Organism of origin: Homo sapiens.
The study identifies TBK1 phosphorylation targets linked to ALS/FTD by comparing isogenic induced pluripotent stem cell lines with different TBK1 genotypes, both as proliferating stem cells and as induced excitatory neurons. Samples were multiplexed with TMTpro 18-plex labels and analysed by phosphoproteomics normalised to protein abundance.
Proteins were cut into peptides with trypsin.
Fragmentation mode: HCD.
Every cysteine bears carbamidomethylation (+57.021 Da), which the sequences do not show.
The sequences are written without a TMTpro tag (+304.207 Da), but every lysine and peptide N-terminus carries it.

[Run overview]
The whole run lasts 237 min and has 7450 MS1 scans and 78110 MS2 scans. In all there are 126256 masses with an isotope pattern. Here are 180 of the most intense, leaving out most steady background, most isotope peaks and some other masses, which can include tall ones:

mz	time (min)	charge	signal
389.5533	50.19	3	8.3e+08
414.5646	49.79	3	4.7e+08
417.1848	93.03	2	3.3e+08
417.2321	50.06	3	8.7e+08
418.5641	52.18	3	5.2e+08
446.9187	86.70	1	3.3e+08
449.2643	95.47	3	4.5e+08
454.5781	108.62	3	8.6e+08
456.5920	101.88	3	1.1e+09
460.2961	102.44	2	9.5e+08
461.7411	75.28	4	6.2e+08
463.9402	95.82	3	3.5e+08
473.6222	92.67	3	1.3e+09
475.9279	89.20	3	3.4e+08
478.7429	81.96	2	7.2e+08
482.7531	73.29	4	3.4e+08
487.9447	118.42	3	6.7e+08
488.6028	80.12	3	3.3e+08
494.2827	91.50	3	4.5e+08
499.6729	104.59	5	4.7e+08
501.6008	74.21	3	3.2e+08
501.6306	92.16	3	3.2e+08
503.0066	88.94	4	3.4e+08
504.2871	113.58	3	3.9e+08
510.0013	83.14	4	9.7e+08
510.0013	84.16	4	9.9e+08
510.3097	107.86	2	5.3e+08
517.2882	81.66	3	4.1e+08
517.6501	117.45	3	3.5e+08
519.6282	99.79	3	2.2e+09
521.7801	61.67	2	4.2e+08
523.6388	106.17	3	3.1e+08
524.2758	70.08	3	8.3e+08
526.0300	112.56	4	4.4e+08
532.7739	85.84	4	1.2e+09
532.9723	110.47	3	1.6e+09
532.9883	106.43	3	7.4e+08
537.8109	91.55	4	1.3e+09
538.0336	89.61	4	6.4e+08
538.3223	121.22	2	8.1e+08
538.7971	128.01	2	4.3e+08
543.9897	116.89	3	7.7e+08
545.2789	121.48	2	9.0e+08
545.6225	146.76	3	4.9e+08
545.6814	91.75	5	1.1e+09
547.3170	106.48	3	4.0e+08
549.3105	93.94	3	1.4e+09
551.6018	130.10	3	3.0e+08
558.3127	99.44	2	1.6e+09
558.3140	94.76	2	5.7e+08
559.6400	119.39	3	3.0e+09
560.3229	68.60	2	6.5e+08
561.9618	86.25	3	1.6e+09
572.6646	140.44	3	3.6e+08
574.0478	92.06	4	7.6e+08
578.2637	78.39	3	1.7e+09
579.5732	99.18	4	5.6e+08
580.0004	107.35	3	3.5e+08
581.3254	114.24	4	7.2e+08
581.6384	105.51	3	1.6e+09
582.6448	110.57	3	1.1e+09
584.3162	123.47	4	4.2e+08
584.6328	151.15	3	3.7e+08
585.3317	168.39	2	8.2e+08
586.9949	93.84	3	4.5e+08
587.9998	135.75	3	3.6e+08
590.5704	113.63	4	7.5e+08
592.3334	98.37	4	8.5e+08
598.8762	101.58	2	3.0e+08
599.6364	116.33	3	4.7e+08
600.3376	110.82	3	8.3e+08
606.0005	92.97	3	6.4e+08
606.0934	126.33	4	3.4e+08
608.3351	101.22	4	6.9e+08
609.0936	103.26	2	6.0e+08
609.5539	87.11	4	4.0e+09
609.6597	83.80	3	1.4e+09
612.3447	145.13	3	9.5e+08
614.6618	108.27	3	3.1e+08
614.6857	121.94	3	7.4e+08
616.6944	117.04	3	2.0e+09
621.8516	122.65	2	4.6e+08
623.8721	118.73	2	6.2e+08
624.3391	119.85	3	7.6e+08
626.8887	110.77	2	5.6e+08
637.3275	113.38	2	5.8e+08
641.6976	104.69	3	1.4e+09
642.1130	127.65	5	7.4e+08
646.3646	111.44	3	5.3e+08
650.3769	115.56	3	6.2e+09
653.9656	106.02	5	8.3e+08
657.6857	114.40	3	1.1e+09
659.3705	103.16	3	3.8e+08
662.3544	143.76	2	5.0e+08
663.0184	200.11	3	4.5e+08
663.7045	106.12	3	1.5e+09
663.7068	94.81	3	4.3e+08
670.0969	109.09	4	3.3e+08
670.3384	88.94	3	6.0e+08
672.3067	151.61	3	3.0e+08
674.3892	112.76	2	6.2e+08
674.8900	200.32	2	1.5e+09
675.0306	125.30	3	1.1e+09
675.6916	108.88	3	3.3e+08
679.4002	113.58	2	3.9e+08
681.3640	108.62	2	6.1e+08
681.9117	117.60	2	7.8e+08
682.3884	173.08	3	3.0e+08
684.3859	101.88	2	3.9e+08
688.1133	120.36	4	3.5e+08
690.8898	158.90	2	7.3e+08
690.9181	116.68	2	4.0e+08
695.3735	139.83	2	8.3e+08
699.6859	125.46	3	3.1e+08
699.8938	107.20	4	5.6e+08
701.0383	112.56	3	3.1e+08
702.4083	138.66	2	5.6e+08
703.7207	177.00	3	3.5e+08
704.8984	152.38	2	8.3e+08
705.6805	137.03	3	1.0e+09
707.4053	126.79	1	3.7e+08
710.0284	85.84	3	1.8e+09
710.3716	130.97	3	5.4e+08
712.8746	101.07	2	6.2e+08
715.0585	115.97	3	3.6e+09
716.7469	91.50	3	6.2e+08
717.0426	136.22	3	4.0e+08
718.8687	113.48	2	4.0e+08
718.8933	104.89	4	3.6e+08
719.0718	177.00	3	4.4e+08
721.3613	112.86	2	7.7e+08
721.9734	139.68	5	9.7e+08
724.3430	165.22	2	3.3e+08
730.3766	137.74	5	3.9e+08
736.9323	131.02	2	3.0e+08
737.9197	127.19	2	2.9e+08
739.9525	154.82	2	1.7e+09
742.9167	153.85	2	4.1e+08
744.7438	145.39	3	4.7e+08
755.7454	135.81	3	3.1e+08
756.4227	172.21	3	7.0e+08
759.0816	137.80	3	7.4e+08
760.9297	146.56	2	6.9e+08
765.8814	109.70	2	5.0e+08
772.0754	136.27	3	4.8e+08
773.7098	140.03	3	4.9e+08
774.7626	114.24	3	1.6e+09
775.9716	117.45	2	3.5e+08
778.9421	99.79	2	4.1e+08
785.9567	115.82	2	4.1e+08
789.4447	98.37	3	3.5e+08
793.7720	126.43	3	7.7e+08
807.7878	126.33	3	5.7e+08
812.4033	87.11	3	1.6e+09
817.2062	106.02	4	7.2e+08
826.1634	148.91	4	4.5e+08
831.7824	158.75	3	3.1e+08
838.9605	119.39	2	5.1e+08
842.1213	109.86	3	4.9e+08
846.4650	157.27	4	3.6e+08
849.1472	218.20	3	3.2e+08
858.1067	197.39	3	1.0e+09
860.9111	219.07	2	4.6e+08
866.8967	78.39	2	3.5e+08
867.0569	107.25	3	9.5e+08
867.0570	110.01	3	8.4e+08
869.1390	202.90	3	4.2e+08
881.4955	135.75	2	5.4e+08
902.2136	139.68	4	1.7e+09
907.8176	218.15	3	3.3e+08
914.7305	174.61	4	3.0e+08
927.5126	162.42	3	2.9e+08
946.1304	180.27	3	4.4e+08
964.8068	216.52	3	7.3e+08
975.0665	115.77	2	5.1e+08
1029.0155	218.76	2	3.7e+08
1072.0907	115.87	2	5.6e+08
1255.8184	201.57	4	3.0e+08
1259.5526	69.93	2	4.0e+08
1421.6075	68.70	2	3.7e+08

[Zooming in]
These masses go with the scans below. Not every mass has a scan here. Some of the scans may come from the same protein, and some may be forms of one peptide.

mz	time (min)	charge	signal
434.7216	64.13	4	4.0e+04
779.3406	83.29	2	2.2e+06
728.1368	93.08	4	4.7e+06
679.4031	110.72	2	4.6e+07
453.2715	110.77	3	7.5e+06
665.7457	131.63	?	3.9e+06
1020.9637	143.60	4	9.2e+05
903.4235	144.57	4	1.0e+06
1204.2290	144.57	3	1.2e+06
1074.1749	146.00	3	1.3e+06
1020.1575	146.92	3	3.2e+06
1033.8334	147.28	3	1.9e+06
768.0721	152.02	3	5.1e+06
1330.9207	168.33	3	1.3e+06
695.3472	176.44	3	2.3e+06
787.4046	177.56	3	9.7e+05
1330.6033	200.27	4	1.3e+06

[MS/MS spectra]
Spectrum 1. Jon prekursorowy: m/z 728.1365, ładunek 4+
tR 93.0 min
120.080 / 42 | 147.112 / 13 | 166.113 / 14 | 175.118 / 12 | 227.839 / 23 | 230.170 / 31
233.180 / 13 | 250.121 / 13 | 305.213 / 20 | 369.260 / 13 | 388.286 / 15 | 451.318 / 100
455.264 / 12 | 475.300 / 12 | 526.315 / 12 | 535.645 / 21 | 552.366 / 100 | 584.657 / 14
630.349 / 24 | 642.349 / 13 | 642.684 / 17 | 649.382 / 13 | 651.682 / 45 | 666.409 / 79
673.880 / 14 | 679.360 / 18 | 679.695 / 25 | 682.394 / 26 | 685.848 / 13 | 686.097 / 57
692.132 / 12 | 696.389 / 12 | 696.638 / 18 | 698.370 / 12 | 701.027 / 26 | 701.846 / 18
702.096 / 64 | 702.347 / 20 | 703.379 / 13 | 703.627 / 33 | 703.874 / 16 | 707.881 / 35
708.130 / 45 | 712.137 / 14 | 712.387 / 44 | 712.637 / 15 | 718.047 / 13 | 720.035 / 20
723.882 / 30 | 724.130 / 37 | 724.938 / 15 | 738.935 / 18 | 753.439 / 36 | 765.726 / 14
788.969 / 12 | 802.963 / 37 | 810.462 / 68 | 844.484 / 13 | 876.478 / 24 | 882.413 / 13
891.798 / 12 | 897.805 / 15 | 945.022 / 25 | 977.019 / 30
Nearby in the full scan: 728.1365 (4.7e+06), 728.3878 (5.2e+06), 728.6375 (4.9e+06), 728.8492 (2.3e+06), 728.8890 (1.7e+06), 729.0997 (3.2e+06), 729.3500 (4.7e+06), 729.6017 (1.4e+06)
Identified fragments: y1 +K 451.318 | y2 +T 552.366 | y3 +N 666.409 | y4 +S 753.439 | y5 +G 810.462 | b1++ +K 369.260 | b3++ +PD 475.300 | b6++ +REE 682.394 | b6+++ 455.264 | b7++ +I 738.935 | b8++ +Q 802.963 | b8+++ 535.645 | b9++ +M[+15.9949] 876.478 | b9+++ 584.657 | b11++ +SN 977.019 | b11+++ 651.682 | y3-NH3 649.382 | b6-NH3++ 673.880 | prec-CH4SO++++ 712.137 | prec-NH3++++ 723.882 | whole tag 305.213 | prec-CH4SO++++ 13C 712.387 | prec-CH4SO++++ 13C2 712.637 | prec-NH3++++ 13C 724.130
Proposed peptides: {"KPDREEIQM[+15.9949]SNM[+15.9949]GSNTK": 0.99}
Protein: Catenin delta-1 (CTNND1, O60716)

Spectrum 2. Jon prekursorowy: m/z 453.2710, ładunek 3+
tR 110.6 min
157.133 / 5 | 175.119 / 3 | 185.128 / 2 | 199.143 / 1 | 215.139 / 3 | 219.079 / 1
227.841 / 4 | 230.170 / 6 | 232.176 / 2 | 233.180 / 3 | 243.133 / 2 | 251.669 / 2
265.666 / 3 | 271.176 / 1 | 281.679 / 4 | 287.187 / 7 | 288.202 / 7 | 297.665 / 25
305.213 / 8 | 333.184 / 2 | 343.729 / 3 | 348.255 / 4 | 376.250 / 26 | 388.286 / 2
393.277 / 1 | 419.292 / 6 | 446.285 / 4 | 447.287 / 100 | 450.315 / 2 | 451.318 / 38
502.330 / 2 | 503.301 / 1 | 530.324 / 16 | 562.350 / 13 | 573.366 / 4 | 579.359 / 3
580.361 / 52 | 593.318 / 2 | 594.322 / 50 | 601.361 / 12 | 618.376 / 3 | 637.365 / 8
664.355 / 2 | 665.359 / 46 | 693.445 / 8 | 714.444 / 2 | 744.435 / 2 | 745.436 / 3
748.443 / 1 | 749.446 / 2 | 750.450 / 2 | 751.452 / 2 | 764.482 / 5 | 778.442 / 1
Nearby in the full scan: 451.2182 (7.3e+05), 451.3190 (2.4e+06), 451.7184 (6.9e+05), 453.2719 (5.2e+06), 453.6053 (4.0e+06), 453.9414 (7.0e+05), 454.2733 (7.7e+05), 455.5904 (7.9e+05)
Identified fragments: y1 +K 451.318 | y2 +E 580.361 | y3 +L 693.445 | y4 +A 764.482 | b1 +A 376.250 | b2 +A 447.287 | b3 +M[+15.9949] 594.322 | b4 +A 665.359 | b5 +L 778.442 | y2-H2O 562.350 | y2-H2O++ 281.679 | b3-CH4SO 530.324 | b4-CH4SO 601.361 | b5-CH4SO 714.444 | a1 348.255 | a2 419.292 | a4 637.365 | a5 750.450 | int(AL-CO) 157.133 | int(AL) 185.128 | int(LE-CO) 215.139 | int(AM[+15.9949]) 219.079 | int(LE) 243.133 | whole tag 305.213
Proposed peptides: {"AAM[+15.9949]ALEK": 0.99}
Protein: Ferritin light chain (FTL, P02792)

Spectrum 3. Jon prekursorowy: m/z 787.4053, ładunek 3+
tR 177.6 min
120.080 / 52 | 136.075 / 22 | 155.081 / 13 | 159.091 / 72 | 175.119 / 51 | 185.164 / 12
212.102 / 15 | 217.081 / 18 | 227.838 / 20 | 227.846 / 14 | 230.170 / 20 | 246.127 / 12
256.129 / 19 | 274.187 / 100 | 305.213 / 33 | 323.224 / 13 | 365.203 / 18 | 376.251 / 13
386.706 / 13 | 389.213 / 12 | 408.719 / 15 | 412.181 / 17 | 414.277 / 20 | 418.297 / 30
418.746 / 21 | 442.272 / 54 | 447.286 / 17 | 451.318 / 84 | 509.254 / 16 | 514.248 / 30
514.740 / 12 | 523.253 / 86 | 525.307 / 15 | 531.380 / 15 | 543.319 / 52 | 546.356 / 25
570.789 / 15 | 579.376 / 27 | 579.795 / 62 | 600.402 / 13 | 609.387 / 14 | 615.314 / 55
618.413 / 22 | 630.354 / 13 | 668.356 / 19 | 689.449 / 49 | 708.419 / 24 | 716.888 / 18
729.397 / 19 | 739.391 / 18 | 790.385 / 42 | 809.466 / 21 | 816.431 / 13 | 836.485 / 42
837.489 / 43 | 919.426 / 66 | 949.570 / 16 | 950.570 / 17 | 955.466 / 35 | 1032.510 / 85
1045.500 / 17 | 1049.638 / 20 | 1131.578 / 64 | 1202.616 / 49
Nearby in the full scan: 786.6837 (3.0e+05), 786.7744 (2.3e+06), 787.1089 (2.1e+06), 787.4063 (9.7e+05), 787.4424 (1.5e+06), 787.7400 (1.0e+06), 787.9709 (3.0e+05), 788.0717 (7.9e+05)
Identified fragments: y1 +R 175.119 | y2 +V 274.187 | y3 +D 389.213 | y5 +LQ 630.354 | y6 +C 790.385 | y7 +E 919.426 | y8 +L 1032.510 | y9 +V 1131.578 | y10 +A 1202.616 | b1 +H 442.272 | b2 +T 543.319 | b3 +W 729.397 | b3++ 365.203 | b4 +S 816.431 | b4++ 408.719 | b6 +NN[+0.9840] 1045.500 | b6++ 523.253 | b7++ +L 579.795 | b8++ +A 615.314 | b2-H2O 525.307 | b6-H2O++ 514.248 | b6-NH3++ 514.740 | b7-H2O++ 570.789 | a1 414.277 | imm W 159.091 | whole tag 305.213
Proposed peptides: {"HTWSNN[+0.9840]LAVLECLQDVR": 0.60, "HTWSN[+0.9840]NLAVLECLQDVR": 0.40}
Positional isomers that this scan does not fully resolve.
Protein: Golgi apparatus protein 1 (GLG1, Q92896)

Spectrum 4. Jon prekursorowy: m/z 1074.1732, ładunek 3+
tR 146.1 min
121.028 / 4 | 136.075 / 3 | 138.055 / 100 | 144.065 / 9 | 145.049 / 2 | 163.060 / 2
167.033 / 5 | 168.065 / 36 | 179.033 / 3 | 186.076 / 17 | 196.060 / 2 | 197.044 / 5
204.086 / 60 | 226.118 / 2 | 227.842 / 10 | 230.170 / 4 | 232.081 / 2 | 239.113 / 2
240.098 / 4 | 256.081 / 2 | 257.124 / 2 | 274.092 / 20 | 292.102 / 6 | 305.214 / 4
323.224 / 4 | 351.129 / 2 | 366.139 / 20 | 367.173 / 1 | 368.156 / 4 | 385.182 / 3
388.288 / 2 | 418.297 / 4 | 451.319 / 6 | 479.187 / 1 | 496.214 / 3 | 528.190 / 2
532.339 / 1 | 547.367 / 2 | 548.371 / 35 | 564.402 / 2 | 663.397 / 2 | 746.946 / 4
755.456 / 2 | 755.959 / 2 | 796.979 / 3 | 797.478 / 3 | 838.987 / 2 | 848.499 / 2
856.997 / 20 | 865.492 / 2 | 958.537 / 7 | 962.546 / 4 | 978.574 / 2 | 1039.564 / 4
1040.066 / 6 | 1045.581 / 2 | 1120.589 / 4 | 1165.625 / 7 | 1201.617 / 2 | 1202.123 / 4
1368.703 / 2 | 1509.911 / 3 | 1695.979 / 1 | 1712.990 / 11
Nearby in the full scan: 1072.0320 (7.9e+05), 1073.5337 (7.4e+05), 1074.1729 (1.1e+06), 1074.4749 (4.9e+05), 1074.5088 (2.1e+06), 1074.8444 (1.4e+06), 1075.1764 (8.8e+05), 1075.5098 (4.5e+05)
Identified fragments: y1 +K 451.319 | y2 +P 548.371 | y3 +D 663.397 | y5 +TT 865.492 | y6 +L 978.574 | b1 +L 418.297 | b2 +N 532.339 | b6 962.546 | HexNAc fragment 138.055 | HexNAc fragment 144.065 | HexNAc-2H2O 168.065 | HexNAc-H2O 186.076 | HexNAc 204.086 | NeuAc-H2O 274.092 | NeuAc 292.102 | HexHexNAc 366.139 | Hex2HexNAc 528.190 | Y0++ 755.456 | Y1++ 856.997 | Y2++ 958.537 | Y3++ 1039.564 | Y4++ 1120.589 | Y5++ 1201.617 | Y0 1509.911 | Y1 1712.990 | whole tag 305.214 | Y0++ 13C 755.959 | Y3++ 13C 1040.066 | Y5++ 13C 1202.123
Proposed peptides: {"LN[+1710.5977]LTTDPK": 0.90}
Protein: Golgi apparatus protein 1 (GLG1, Q92896)

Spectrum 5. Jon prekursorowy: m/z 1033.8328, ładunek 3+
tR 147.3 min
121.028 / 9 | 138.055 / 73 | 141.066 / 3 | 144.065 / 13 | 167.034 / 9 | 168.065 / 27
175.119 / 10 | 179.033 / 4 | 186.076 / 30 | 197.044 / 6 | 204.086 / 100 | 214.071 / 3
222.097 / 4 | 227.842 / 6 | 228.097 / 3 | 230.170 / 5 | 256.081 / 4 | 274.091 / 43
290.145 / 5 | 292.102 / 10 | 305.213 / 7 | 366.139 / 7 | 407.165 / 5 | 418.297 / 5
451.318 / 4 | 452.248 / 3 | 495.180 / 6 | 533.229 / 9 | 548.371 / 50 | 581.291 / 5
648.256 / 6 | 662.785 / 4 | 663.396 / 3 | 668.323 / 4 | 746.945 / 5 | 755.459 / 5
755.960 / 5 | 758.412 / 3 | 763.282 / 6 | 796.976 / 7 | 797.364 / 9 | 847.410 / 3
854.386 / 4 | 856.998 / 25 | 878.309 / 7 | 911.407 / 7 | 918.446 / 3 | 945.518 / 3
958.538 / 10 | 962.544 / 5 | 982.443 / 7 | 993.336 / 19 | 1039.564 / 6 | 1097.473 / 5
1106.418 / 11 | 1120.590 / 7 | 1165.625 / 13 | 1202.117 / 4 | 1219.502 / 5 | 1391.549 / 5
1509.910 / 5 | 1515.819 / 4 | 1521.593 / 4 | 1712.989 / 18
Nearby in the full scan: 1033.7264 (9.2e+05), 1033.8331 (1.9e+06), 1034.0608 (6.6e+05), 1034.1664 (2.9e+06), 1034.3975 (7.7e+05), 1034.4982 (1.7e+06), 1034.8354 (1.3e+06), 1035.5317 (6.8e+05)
Identified fragments: y1 +K 451.318 | y2 +P 548.371 | y3 +D 663.396 | b1 +L 418.297 | b6 962.544 | b6-NH3 945.518 | HexNAc fragment 138.055 | HexNAc fragment 144.065 | HexNAc-2H2O 168.065 | HexNAc-H2O 186.076 | HexNAc 204.086 | NeuAc-H2O 274.091 | NeuAc 292.102 | HexHexNAc 366.139 | Y0++ 755.459 | Y1++ 856.998 | Y2++ 958.538 | Y3++ 1039.564 | Y4++ 1120.590 | Y0 1509.910 | Y1 1712.989 | whole tag 305.213 | Y0++ 13C 755.960
Proposed peptides: {"LN[+1589.5714]LTTDPK": 0.90}
Protein: Golgi apparatus protein 1 (GLG1, Q92896)

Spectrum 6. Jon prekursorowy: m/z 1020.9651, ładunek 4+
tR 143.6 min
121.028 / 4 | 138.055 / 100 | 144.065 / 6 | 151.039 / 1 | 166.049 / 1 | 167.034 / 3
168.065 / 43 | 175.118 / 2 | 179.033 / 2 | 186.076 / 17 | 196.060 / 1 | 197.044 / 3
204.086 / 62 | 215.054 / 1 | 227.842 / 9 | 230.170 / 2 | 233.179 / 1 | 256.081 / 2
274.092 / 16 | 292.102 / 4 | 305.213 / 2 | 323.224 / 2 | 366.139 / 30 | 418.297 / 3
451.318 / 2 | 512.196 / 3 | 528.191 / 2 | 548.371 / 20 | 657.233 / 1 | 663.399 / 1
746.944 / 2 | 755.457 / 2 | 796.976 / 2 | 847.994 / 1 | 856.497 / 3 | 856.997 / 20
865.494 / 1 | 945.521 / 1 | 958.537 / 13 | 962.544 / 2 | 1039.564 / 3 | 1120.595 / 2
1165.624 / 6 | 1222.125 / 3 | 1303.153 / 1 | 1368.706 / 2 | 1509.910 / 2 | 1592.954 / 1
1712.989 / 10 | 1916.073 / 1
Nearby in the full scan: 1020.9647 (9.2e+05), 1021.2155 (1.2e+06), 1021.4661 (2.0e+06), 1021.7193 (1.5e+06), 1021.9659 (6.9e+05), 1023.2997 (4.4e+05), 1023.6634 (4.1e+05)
Identified fragments: y1 +K 451.318 | y2 +P 548.371 | y3 +D 663.399 | y5 +TT 865.494 | b1 +L 418.297 | b6 962.544 | b6-NH3 945.521 | HexNAc fragment 138.055 | HexNAc fragment 144.065 | HexNAc-2H2O 168.065 | HexNAc-H2O 186.076 | HexNAc 204.086 | NeuAc-H2O 274.092 | NeuAc 292.102 | HexHexNAc 366.139 | HexHexNAcFuc 512.196 | Hex2HexNAc 528.191 | HexHexNAcNeuAc 657.233 | Y0++ 755.457 | Y1++ 856.997 | Y2++ 958.537 | Y3++ 1039.564 | Y4++ 1120.595 | Y0 1509.910 | Y1 1712.989 | Y2 1916.073 | whole tag 305.213
Proposed peptides: {"LNLTTDPK carrying about 2571 Da of N-glycan of unsettled composition": 0.90}
Protein: Golgi apparatus protein 1 (GLG1, Q92896)

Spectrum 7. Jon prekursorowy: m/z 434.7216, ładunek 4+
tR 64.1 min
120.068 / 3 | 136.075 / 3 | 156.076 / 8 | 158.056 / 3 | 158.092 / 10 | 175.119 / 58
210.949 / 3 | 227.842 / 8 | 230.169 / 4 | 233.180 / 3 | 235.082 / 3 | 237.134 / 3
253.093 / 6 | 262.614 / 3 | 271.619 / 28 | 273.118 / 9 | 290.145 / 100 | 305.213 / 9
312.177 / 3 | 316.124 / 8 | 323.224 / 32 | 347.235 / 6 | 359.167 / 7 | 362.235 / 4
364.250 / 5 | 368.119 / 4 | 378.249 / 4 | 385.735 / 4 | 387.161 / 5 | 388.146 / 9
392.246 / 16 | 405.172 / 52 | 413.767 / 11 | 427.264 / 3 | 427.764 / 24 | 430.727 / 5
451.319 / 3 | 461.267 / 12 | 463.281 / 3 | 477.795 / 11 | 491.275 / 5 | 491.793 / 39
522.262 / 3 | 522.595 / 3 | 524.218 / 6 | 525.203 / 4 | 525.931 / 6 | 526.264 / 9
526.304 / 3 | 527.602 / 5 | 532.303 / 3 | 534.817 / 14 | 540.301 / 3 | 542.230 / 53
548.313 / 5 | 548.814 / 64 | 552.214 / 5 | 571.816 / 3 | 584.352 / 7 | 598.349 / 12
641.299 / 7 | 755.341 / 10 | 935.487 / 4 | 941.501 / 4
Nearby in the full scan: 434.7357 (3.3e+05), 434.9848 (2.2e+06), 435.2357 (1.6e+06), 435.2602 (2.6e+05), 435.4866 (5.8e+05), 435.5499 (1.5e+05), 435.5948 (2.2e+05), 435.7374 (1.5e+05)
Identified fragments: y1 +R 175.119 | y2 +H 312.177 | b1 +G 362.235 | b2 +E 491.275 | y1-NH3 158.092 | a2 463.281 | whole tag 305.213
Proposed peptides: {"GEIEHHCSGLHR": 0.90}
Protein: Golgi apparatus protein 1 (GLG1, Q92896)

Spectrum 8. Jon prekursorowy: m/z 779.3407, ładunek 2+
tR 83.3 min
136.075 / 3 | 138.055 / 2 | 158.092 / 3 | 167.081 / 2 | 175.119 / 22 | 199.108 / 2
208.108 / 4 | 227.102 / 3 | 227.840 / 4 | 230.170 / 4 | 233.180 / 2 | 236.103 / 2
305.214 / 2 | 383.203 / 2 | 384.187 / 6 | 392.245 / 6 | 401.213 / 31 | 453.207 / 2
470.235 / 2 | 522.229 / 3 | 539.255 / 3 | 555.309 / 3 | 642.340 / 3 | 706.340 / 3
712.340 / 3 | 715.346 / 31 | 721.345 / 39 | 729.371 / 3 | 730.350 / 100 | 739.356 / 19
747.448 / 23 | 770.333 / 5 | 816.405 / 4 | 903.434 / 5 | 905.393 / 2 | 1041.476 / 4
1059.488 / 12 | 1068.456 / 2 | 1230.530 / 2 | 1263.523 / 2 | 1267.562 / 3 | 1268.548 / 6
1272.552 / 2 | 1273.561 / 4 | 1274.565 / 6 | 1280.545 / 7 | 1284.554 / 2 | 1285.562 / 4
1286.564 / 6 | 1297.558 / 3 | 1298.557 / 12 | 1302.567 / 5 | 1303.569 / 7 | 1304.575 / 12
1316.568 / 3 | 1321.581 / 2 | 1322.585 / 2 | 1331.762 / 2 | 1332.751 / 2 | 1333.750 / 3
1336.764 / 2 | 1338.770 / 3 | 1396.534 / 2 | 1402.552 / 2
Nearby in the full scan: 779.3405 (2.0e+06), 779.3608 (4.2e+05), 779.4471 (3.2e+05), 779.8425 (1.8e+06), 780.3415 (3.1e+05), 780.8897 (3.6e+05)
Identified fragments: y1 +R 175.119 | y3 +PE 401.213 | b1 +S 392.245 | b2 +Y 555.309 | b3 +S 642.340 | b4 +S 729.371 | b5 +S 816.405 | b6 +S 903.434 | y1-NH3 158.092 | y3-H2O 383.203 | y3-NH3 384.187 | y4-H3PO4 470.235 | y9-H3PO4 905.393 | y10-H3PO4 1068.456 | b8-H3PO4 1059.488 | prec-H3PO4++ 730.350 | prec-H2O++ 770.333 | int(PE-CO) 199.108 | int(PE) 227.102 | imm Y 136.075 | whole tag 305.214
Proposed peptides: {"SYSSSSSS[+79.9663]PER": 0.98}
Protein: Zinc finger Ran-binding domain-containing protein 2 (ZRANB2, O95218)

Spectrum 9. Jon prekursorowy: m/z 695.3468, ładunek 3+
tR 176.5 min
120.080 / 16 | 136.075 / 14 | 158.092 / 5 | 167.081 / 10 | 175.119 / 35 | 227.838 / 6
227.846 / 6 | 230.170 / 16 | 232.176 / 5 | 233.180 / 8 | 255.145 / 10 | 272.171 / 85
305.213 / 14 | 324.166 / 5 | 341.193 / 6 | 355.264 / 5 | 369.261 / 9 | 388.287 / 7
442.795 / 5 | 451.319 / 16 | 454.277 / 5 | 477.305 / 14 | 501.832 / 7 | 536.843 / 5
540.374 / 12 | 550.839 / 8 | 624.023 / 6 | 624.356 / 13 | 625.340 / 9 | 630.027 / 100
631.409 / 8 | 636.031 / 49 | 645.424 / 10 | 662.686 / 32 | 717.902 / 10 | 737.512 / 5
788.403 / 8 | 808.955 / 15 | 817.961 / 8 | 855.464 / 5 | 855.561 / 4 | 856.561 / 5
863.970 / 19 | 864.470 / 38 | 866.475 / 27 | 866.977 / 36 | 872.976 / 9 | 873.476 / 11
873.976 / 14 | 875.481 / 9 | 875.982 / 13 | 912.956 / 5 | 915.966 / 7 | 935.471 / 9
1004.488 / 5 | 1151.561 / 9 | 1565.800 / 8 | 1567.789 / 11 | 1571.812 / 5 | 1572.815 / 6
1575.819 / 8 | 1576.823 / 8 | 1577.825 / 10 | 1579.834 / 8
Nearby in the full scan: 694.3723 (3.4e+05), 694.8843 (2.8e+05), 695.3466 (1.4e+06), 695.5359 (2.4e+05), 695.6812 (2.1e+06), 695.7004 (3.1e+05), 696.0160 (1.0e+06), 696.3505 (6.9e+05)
Identified fragments: y1 +R 175.119 | y2 +P 272.171 | b1 +K 737.512 | b1++ 369.261 | b2++ +F 442.795 | y1-NH3 158.092 | y2-NH3 255.145 | y3-H3PO4 341.193 | y4-H3PO4 454.277 | y6-H3PO4 625.340 | y7-H3PO4 788.403 | y8-H3PO4 935.471 | b3-H3PO4++ 477.305 | b4-H3PO4++ 550.839 | b7-H3PO4++ 717.902 | prec-H3PO4+++ 662.686 | imm F 120.080 | imm Y 136.075 | whole tag 305.213
Proposed peptides: {"KFS[+79.9663]FYGNLS[+79.9663]PR": 0.99}
Protein: Signal-induced proliferation-associated 1-like protein 2 (SIPA1L2, Q9P2F8)

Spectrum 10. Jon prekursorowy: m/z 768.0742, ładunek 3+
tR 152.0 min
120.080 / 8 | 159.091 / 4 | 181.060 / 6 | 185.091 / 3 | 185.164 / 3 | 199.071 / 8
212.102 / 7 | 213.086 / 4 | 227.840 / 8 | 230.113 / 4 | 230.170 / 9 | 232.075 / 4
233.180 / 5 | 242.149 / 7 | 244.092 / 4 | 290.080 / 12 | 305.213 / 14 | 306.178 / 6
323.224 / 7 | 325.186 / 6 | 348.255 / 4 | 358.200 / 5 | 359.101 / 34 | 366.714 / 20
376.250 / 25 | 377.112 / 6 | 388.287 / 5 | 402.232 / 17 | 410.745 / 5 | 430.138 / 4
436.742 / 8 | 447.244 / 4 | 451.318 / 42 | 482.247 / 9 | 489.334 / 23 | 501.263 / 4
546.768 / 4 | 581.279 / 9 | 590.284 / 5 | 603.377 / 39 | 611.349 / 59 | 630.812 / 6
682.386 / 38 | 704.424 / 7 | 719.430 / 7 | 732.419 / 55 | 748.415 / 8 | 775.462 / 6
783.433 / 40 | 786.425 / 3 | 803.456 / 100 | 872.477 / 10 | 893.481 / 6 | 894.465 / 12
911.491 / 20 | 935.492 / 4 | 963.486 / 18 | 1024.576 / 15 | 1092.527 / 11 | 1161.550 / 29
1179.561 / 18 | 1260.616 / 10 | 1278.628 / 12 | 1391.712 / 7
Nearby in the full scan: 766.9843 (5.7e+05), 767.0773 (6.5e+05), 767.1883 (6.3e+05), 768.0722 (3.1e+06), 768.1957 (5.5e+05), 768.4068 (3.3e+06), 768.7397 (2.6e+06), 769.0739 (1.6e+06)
Identified fragments: y1 +K 451.318 | y2 +C 611.349 | y2++ 306.178 | y3 +A 682.386 | y4 +T 783.433 | y5 +Q 911.491 | y6 +I 1024.576 | b1 +A 376.250 | b2 +L 489.334 | b3 +N 603.377 | b4 +E 732.419 | b5 +A 803.456 | b6 +C 963.486 | b7 +E 1092.527 | b8 +S 1179.561 | b9 +V 1278.628 | b10 +I 1391.712 | y5-H2O 893.481 | y5-NH3 894.465 | y5-H2O++ 447.244 | b5-NH3 786.425 | b8-H2O 1161.550 | b9-H2O 1260.616 | a1 348.255 | a4 704.424 | a5 775.462 | a6 935.492 | int(QT-H2O) 212.102 | int(QT) 230.113 | int(AC) 232.075 | int(IQ) 242.149 | int(NE) 244.092 | int(CE) 290.080 | int(CES-H2O) 359.101 | int(CES) 377.112 | whole tag 305.213
Proposed peptides: {"ALNEACESVIQTACK": 0.99}
Protein: Golgi apparatus protein 1 (GLG1, Q92896)

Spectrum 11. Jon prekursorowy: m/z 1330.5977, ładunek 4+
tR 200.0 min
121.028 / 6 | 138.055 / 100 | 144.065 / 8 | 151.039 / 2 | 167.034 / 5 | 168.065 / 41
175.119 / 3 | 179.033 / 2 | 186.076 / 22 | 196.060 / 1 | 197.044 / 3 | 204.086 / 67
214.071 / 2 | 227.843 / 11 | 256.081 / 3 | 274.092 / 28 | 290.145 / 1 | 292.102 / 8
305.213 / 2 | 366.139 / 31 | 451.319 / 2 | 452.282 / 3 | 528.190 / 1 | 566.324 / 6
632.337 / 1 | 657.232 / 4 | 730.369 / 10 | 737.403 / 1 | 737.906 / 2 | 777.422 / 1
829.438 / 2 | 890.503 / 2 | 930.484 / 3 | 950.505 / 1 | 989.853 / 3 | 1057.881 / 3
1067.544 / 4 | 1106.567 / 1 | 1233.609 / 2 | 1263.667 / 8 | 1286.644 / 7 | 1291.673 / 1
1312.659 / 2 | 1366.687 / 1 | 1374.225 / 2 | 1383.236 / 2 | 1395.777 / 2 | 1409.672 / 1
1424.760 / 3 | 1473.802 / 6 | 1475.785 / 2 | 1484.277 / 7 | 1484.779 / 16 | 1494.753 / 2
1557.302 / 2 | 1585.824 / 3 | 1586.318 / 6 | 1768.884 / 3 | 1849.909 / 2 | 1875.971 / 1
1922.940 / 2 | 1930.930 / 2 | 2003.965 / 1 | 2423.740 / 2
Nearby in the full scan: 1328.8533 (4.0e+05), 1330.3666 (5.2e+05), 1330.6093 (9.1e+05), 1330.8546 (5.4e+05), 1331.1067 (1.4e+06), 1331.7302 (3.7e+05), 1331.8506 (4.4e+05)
Identified fragments: y1 +R 175.119 | y2 +D 290.145 | y6 730.369 | y7 +V 829.438 | y8 +T 930.484 | y9 +H 1067.544 | y11 +PV 1263.667 | y11++ 632.337 | y13 +PI 1473.802 | y13++ 737.403 | b1 +F 452.282 | b2 +N 566.324 | b4 +PN 777.422 | b5 +I 890.503 | b8 +SWQ 1291.673 | b10-NH3 1484.779 | HexNAc fragment 138.055 | HexNAc fragment 144.065 | HexNAc-2H2O 168.065 | HexNAc-H2O 186.076 | HexNAc 204.086 | NeuAc-H2O 274.092 | NeuAc 292.102 | HexHexNAc 366.139 | Hex2HexNAc 528.190 | HexHexNAcNeuAc 657.232 | Y1+++ 989.853 | Y1++ 1484.277 | Y1+Fuc++ 1557.302 | Y2++ 1585.824 | whole tag 305.213 | y13++ 13C 737.906 | Y2++ 13C 1586.318
Proposed peptides: {"FNPN[+2553.9097]ISWQPIPVHTVPITEDR with an M+1 precursor": 0.90}
Protein: Lysosomal acid phosphatase (ACP2, P11117)

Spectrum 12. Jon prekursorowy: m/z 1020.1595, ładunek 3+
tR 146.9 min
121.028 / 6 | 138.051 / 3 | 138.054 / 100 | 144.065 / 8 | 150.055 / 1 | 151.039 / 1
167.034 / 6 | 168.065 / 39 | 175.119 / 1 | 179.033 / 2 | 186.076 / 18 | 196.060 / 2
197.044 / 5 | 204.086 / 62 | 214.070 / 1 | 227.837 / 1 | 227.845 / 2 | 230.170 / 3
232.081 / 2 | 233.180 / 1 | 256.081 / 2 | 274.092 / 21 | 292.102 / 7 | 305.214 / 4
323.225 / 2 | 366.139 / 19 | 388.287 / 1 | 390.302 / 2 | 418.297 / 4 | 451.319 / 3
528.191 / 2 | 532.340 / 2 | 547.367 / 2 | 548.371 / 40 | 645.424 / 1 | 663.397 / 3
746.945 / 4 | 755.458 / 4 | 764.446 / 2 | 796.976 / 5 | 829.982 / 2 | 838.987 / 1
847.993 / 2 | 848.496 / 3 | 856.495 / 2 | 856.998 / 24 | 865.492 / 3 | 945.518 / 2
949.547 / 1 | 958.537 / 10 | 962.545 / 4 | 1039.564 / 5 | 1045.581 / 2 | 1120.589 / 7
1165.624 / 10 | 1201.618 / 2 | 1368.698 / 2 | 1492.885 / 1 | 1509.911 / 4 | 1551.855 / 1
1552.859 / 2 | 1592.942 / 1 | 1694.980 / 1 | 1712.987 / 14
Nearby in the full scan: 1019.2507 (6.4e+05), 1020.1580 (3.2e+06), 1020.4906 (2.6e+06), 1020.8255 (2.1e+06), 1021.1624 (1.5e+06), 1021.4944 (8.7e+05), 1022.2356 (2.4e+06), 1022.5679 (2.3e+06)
Identified fragments: y1 +K 451.319 | y2 +P 548.371 | y3 +D 663.397 | y4 +T 764.446 | y5 +T 865.492 | b1 +L 418.297 | b2 +N 532.340 | b3 +L 645.424 | b6 +TTD 962.545 | b6-NH3 945.518 | a1 390.302 | HexNAc fragment 138.054 | HexNAc fragment 144.065 | HexNAc-2H2O 168.065 | HexNAc-H2O 186.076 | HexNAc 204.086 | NeuAc-H2O 274.092 | NeuAc 292.102 | HexHexNAc 366.139 | Hex2HexNAc 528.191 | Y0++ 755.458 | Y1++ 856.998 | Y2++ 958.537 | Y3++ 1039.564 | Y4++ 1120.589 | Y5++ 1201.618 | Y0 1509.911 | Y1 1712.987 | whole tag 305.214
Proposed peptides: {"LN[+1548.5448]LTTDPK": 0.90}
Protein: Golgi apparatus protein 1 (GLG1, Q92896)

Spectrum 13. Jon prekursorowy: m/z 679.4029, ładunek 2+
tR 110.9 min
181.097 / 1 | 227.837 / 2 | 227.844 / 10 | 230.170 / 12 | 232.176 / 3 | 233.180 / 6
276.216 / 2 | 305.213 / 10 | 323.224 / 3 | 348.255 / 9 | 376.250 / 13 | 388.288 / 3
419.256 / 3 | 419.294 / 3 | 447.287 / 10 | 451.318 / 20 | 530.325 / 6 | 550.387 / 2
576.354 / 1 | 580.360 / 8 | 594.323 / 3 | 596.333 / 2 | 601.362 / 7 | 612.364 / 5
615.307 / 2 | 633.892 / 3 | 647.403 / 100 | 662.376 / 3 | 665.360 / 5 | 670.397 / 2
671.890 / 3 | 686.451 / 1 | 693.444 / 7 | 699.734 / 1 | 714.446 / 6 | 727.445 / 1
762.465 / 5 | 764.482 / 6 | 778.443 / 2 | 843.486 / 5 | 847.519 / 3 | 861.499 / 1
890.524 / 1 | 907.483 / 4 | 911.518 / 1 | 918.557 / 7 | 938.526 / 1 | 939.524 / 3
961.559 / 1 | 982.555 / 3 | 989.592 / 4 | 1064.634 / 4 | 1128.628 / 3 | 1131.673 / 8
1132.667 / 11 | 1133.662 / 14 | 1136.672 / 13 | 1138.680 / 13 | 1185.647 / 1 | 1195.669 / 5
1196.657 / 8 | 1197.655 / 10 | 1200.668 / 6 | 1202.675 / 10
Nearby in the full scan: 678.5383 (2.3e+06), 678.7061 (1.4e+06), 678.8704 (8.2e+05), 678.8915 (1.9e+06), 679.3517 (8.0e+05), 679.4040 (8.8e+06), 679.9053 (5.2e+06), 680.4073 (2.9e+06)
The same neutral mass as scan 2, at another charge and at about the same time. Shared peaks include scan 2's b2, b3, b4, b5, y1, y2, y3 and y4.
Identified fragments: y1 +K 451.318 | y2 +E 580.360 | y3 +L 693.444 | y4 +A 764.482 | y5 +M[+15.9949] 911.518 | y6 +A 982.555 | b1 +A 376.250 | b2 +A 447.287 | b3 +M[+15.9949] 594.323 | b4 +A 665.360 | b5 +L 778.443 | b6 +E 907.483 | y5-CH4SO 847.519 | y6-CH4SO 918.557 | b3-CH4SO 530.325 | b4-CH4SO 601.362 | b5-CH4SO 714.446 | b6-CH4SO 843.486 | a1 348.255 | a2 419.294 | prec-CH4SO++ 647.403 | prec-H2O++ 670.397 | whole tag 305.213
Proposed peptides: {"AAM[+15.9949]ALEK": 0.99}
Protein: Ferritin light chain (FTL, P02792)

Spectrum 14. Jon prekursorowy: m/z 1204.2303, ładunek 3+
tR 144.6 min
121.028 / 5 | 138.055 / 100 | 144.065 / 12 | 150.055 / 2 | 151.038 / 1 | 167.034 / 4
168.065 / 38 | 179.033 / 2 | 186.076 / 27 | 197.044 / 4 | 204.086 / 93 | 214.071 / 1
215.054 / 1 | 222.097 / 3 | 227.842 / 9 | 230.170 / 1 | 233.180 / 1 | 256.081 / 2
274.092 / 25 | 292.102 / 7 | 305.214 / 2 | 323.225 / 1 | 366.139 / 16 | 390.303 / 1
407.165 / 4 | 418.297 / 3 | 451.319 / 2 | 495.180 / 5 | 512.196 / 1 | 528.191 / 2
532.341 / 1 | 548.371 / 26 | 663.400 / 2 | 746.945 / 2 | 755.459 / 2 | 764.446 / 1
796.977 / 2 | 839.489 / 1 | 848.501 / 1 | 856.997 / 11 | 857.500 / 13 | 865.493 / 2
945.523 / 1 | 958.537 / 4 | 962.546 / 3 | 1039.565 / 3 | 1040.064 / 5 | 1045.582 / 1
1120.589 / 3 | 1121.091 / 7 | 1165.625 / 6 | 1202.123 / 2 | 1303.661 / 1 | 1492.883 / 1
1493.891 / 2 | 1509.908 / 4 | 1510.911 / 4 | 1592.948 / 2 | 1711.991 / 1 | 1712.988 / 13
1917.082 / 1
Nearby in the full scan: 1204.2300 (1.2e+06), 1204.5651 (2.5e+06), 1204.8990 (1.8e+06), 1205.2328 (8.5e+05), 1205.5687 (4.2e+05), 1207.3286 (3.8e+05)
Identified fragments: y1 +K 451.319 | y2 +P 548.371 | y3 +D 663.400 | y4 +T 764.446 | y5 +T 865.493 | b1 +L 418.297 | b2 +N 532.341 | b6 962.546 | b6-NH3 945.523 | a1 390.303 | HexNAc fragment 138.055 | HexNAc fragment 144.065 | HexNAc-2H2O 168.065 | HexNAc-H2O 186.076 | HexNAc 204.086 | NeuAc-H2O 274.092 | NeuAc 292.102 | HexHexNAc 366.139 | HexHexNAcFuc 512.196 | Hex2HexNAc 528.191 | Y0++ 755.459 | Y1++ 856.997 | Y2++ 958.537 | Y3++ 1039.565 | Y4++ 1120.589 | Y0 1509.908 | Y1 1712.988 | whole tag 305.214 | Y1++ 13C 857.500 | Y3++ 13C 1040.064 | Y4++ 13C 1121.091 | Y0 13C 1510.911
Proposed peptides: {"LN[+2100.7615]LTTDPK": 0.90}
Protein: Golgi apparatus protein 1 (GLG1, Q92896)

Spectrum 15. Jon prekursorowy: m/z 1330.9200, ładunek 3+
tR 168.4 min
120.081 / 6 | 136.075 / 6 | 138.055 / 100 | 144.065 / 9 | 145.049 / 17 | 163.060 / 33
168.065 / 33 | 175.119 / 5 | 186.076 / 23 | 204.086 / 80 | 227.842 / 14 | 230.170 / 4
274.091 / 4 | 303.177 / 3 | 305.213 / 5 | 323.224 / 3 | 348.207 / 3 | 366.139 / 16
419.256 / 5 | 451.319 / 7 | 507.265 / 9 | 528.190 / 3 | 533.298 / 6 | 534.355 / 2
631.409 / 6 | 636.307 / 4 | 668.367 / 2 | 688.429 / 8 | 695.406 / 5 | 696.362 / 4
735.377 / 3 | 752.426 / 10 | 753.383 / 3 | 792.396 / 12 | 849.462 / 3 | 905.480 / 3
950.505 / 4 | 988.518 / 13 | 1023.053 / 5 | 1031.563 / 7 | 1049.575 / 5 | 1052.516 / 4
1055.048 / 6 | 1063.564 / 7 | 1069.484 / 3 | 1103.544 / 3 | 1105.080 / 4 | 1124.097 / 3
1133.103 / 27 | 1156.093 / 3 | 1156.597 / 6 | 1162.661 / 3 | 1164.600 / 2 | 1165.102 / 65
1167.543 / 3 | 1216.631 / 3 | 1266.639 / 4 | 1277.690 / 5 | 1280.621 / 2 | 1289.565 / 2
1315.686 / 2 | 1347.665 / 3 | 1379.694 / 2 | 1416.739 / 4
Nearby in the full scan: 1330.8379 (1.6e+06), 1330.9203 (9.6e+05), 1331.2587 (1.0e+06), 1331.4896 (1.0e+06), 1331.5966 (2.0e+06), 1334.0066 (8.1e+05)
Identified fragments: y1 +R 175.119 | y3 +GA 303.177 | y5 +GF 507.265 | y6 +E 636.307 | y7 +V 735.377 | y8 +G 792.396 | y9 +I 905.480 | y10 +M[+15.9949] 1052.516 | y11 +D 1167.543 | y12 +I 1280.621 | y13 +V 1379.694 | b1 +N 419.256 | b2 +N 533.298 | y10-CH4SO 988.518 | y11-CH4SO 1103.544 | y12-CH4SO 1216.631 | y14-CH4SO 1416.739 | HexNAc fragment 138.055 | HexNAc fragment 144.065 | HexNAc-2H2O 168.065 | HexNAc-H2O 186.076 | HexNAc 204.086 | HexHexNAc 366.139 | Hex2HexNAc 528.190 | Y0++ 1063.564 | Y1++ 1165.102 | Y2++ 1266.639 | Y3++ 1347.665 | imm F 120.081 | whole tag 305.213
Proposed peptides: {"NNLTVIDM[+15.9949]IGVEGFGAR plus an N-glycan near 1865 Da; its composition is open": 0.90}
Protein: Transmembrane protein 131-like (TMEM131L, A2VDJ0)

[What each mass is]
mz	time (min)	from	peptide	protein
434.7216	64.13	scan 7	GEIEHHCSGLHR	GLG1
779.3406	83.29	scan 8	SYSSSSSS[+79.9663]PER	ZRANB2
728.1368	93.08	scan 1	KPDREEIQM[+15.9949]SNM[+15.9949]GSNTK	CTNND1
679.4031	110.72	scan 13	AAM[+15.9949]ALEK	FTL
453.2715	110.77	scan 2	AAM[+15.9949]ALEK	FTL
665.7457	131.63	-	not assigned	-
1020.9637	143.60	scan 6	LNLTTDPK plus an N-glycan near 2571 Da; its composition is open	GLG1
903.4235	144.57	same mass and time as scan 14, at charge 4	LN[+2100.7615]LTTDPK	GLG1
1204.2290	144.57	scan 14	LN[+2100.7615]LTTDPK	GLG1
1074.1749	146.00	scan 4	LN[+1710.5977]LTTDPK	GLG1
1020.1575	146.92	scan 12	LN[+1548.5448]LTTDPK	GLG1
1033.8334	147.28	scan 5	LN[+1589.5714]LTTDPK	GLG1
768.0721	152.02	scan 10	ALNEACESVIQTACK	GLG1
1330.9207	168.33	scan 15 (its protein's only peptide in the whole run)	NNLTVIDM[+15.9949]IGVEGFGAR carrying about 1865 Da of N-glycan of unsettled composition	TMEM131L (rests on one peptide)
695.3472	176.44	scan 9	KFS[+79.9663]FYGNLS[+79.9663]PR	SIPA1L2
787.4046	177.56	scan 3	HTWSNN[+0.9840]LAVLECLQDVR (site uncertain)	GLG1
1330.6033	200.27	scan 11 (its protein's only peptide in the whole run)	FNPN[+2553.9097]ISWQPIPVHTVPITEDR with an M+1 precursor	ACP2 (rests on one peptide)

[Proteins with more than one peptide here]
- Scans 3, 4, 5, 6, 7, 10, 12 and 14: 4 peptides of Golgi apparatus protein 1 (GLG1, Q92896). These scans cover residues 129-145, 164-171, 446-457 and 502-516 of its 1179 residues.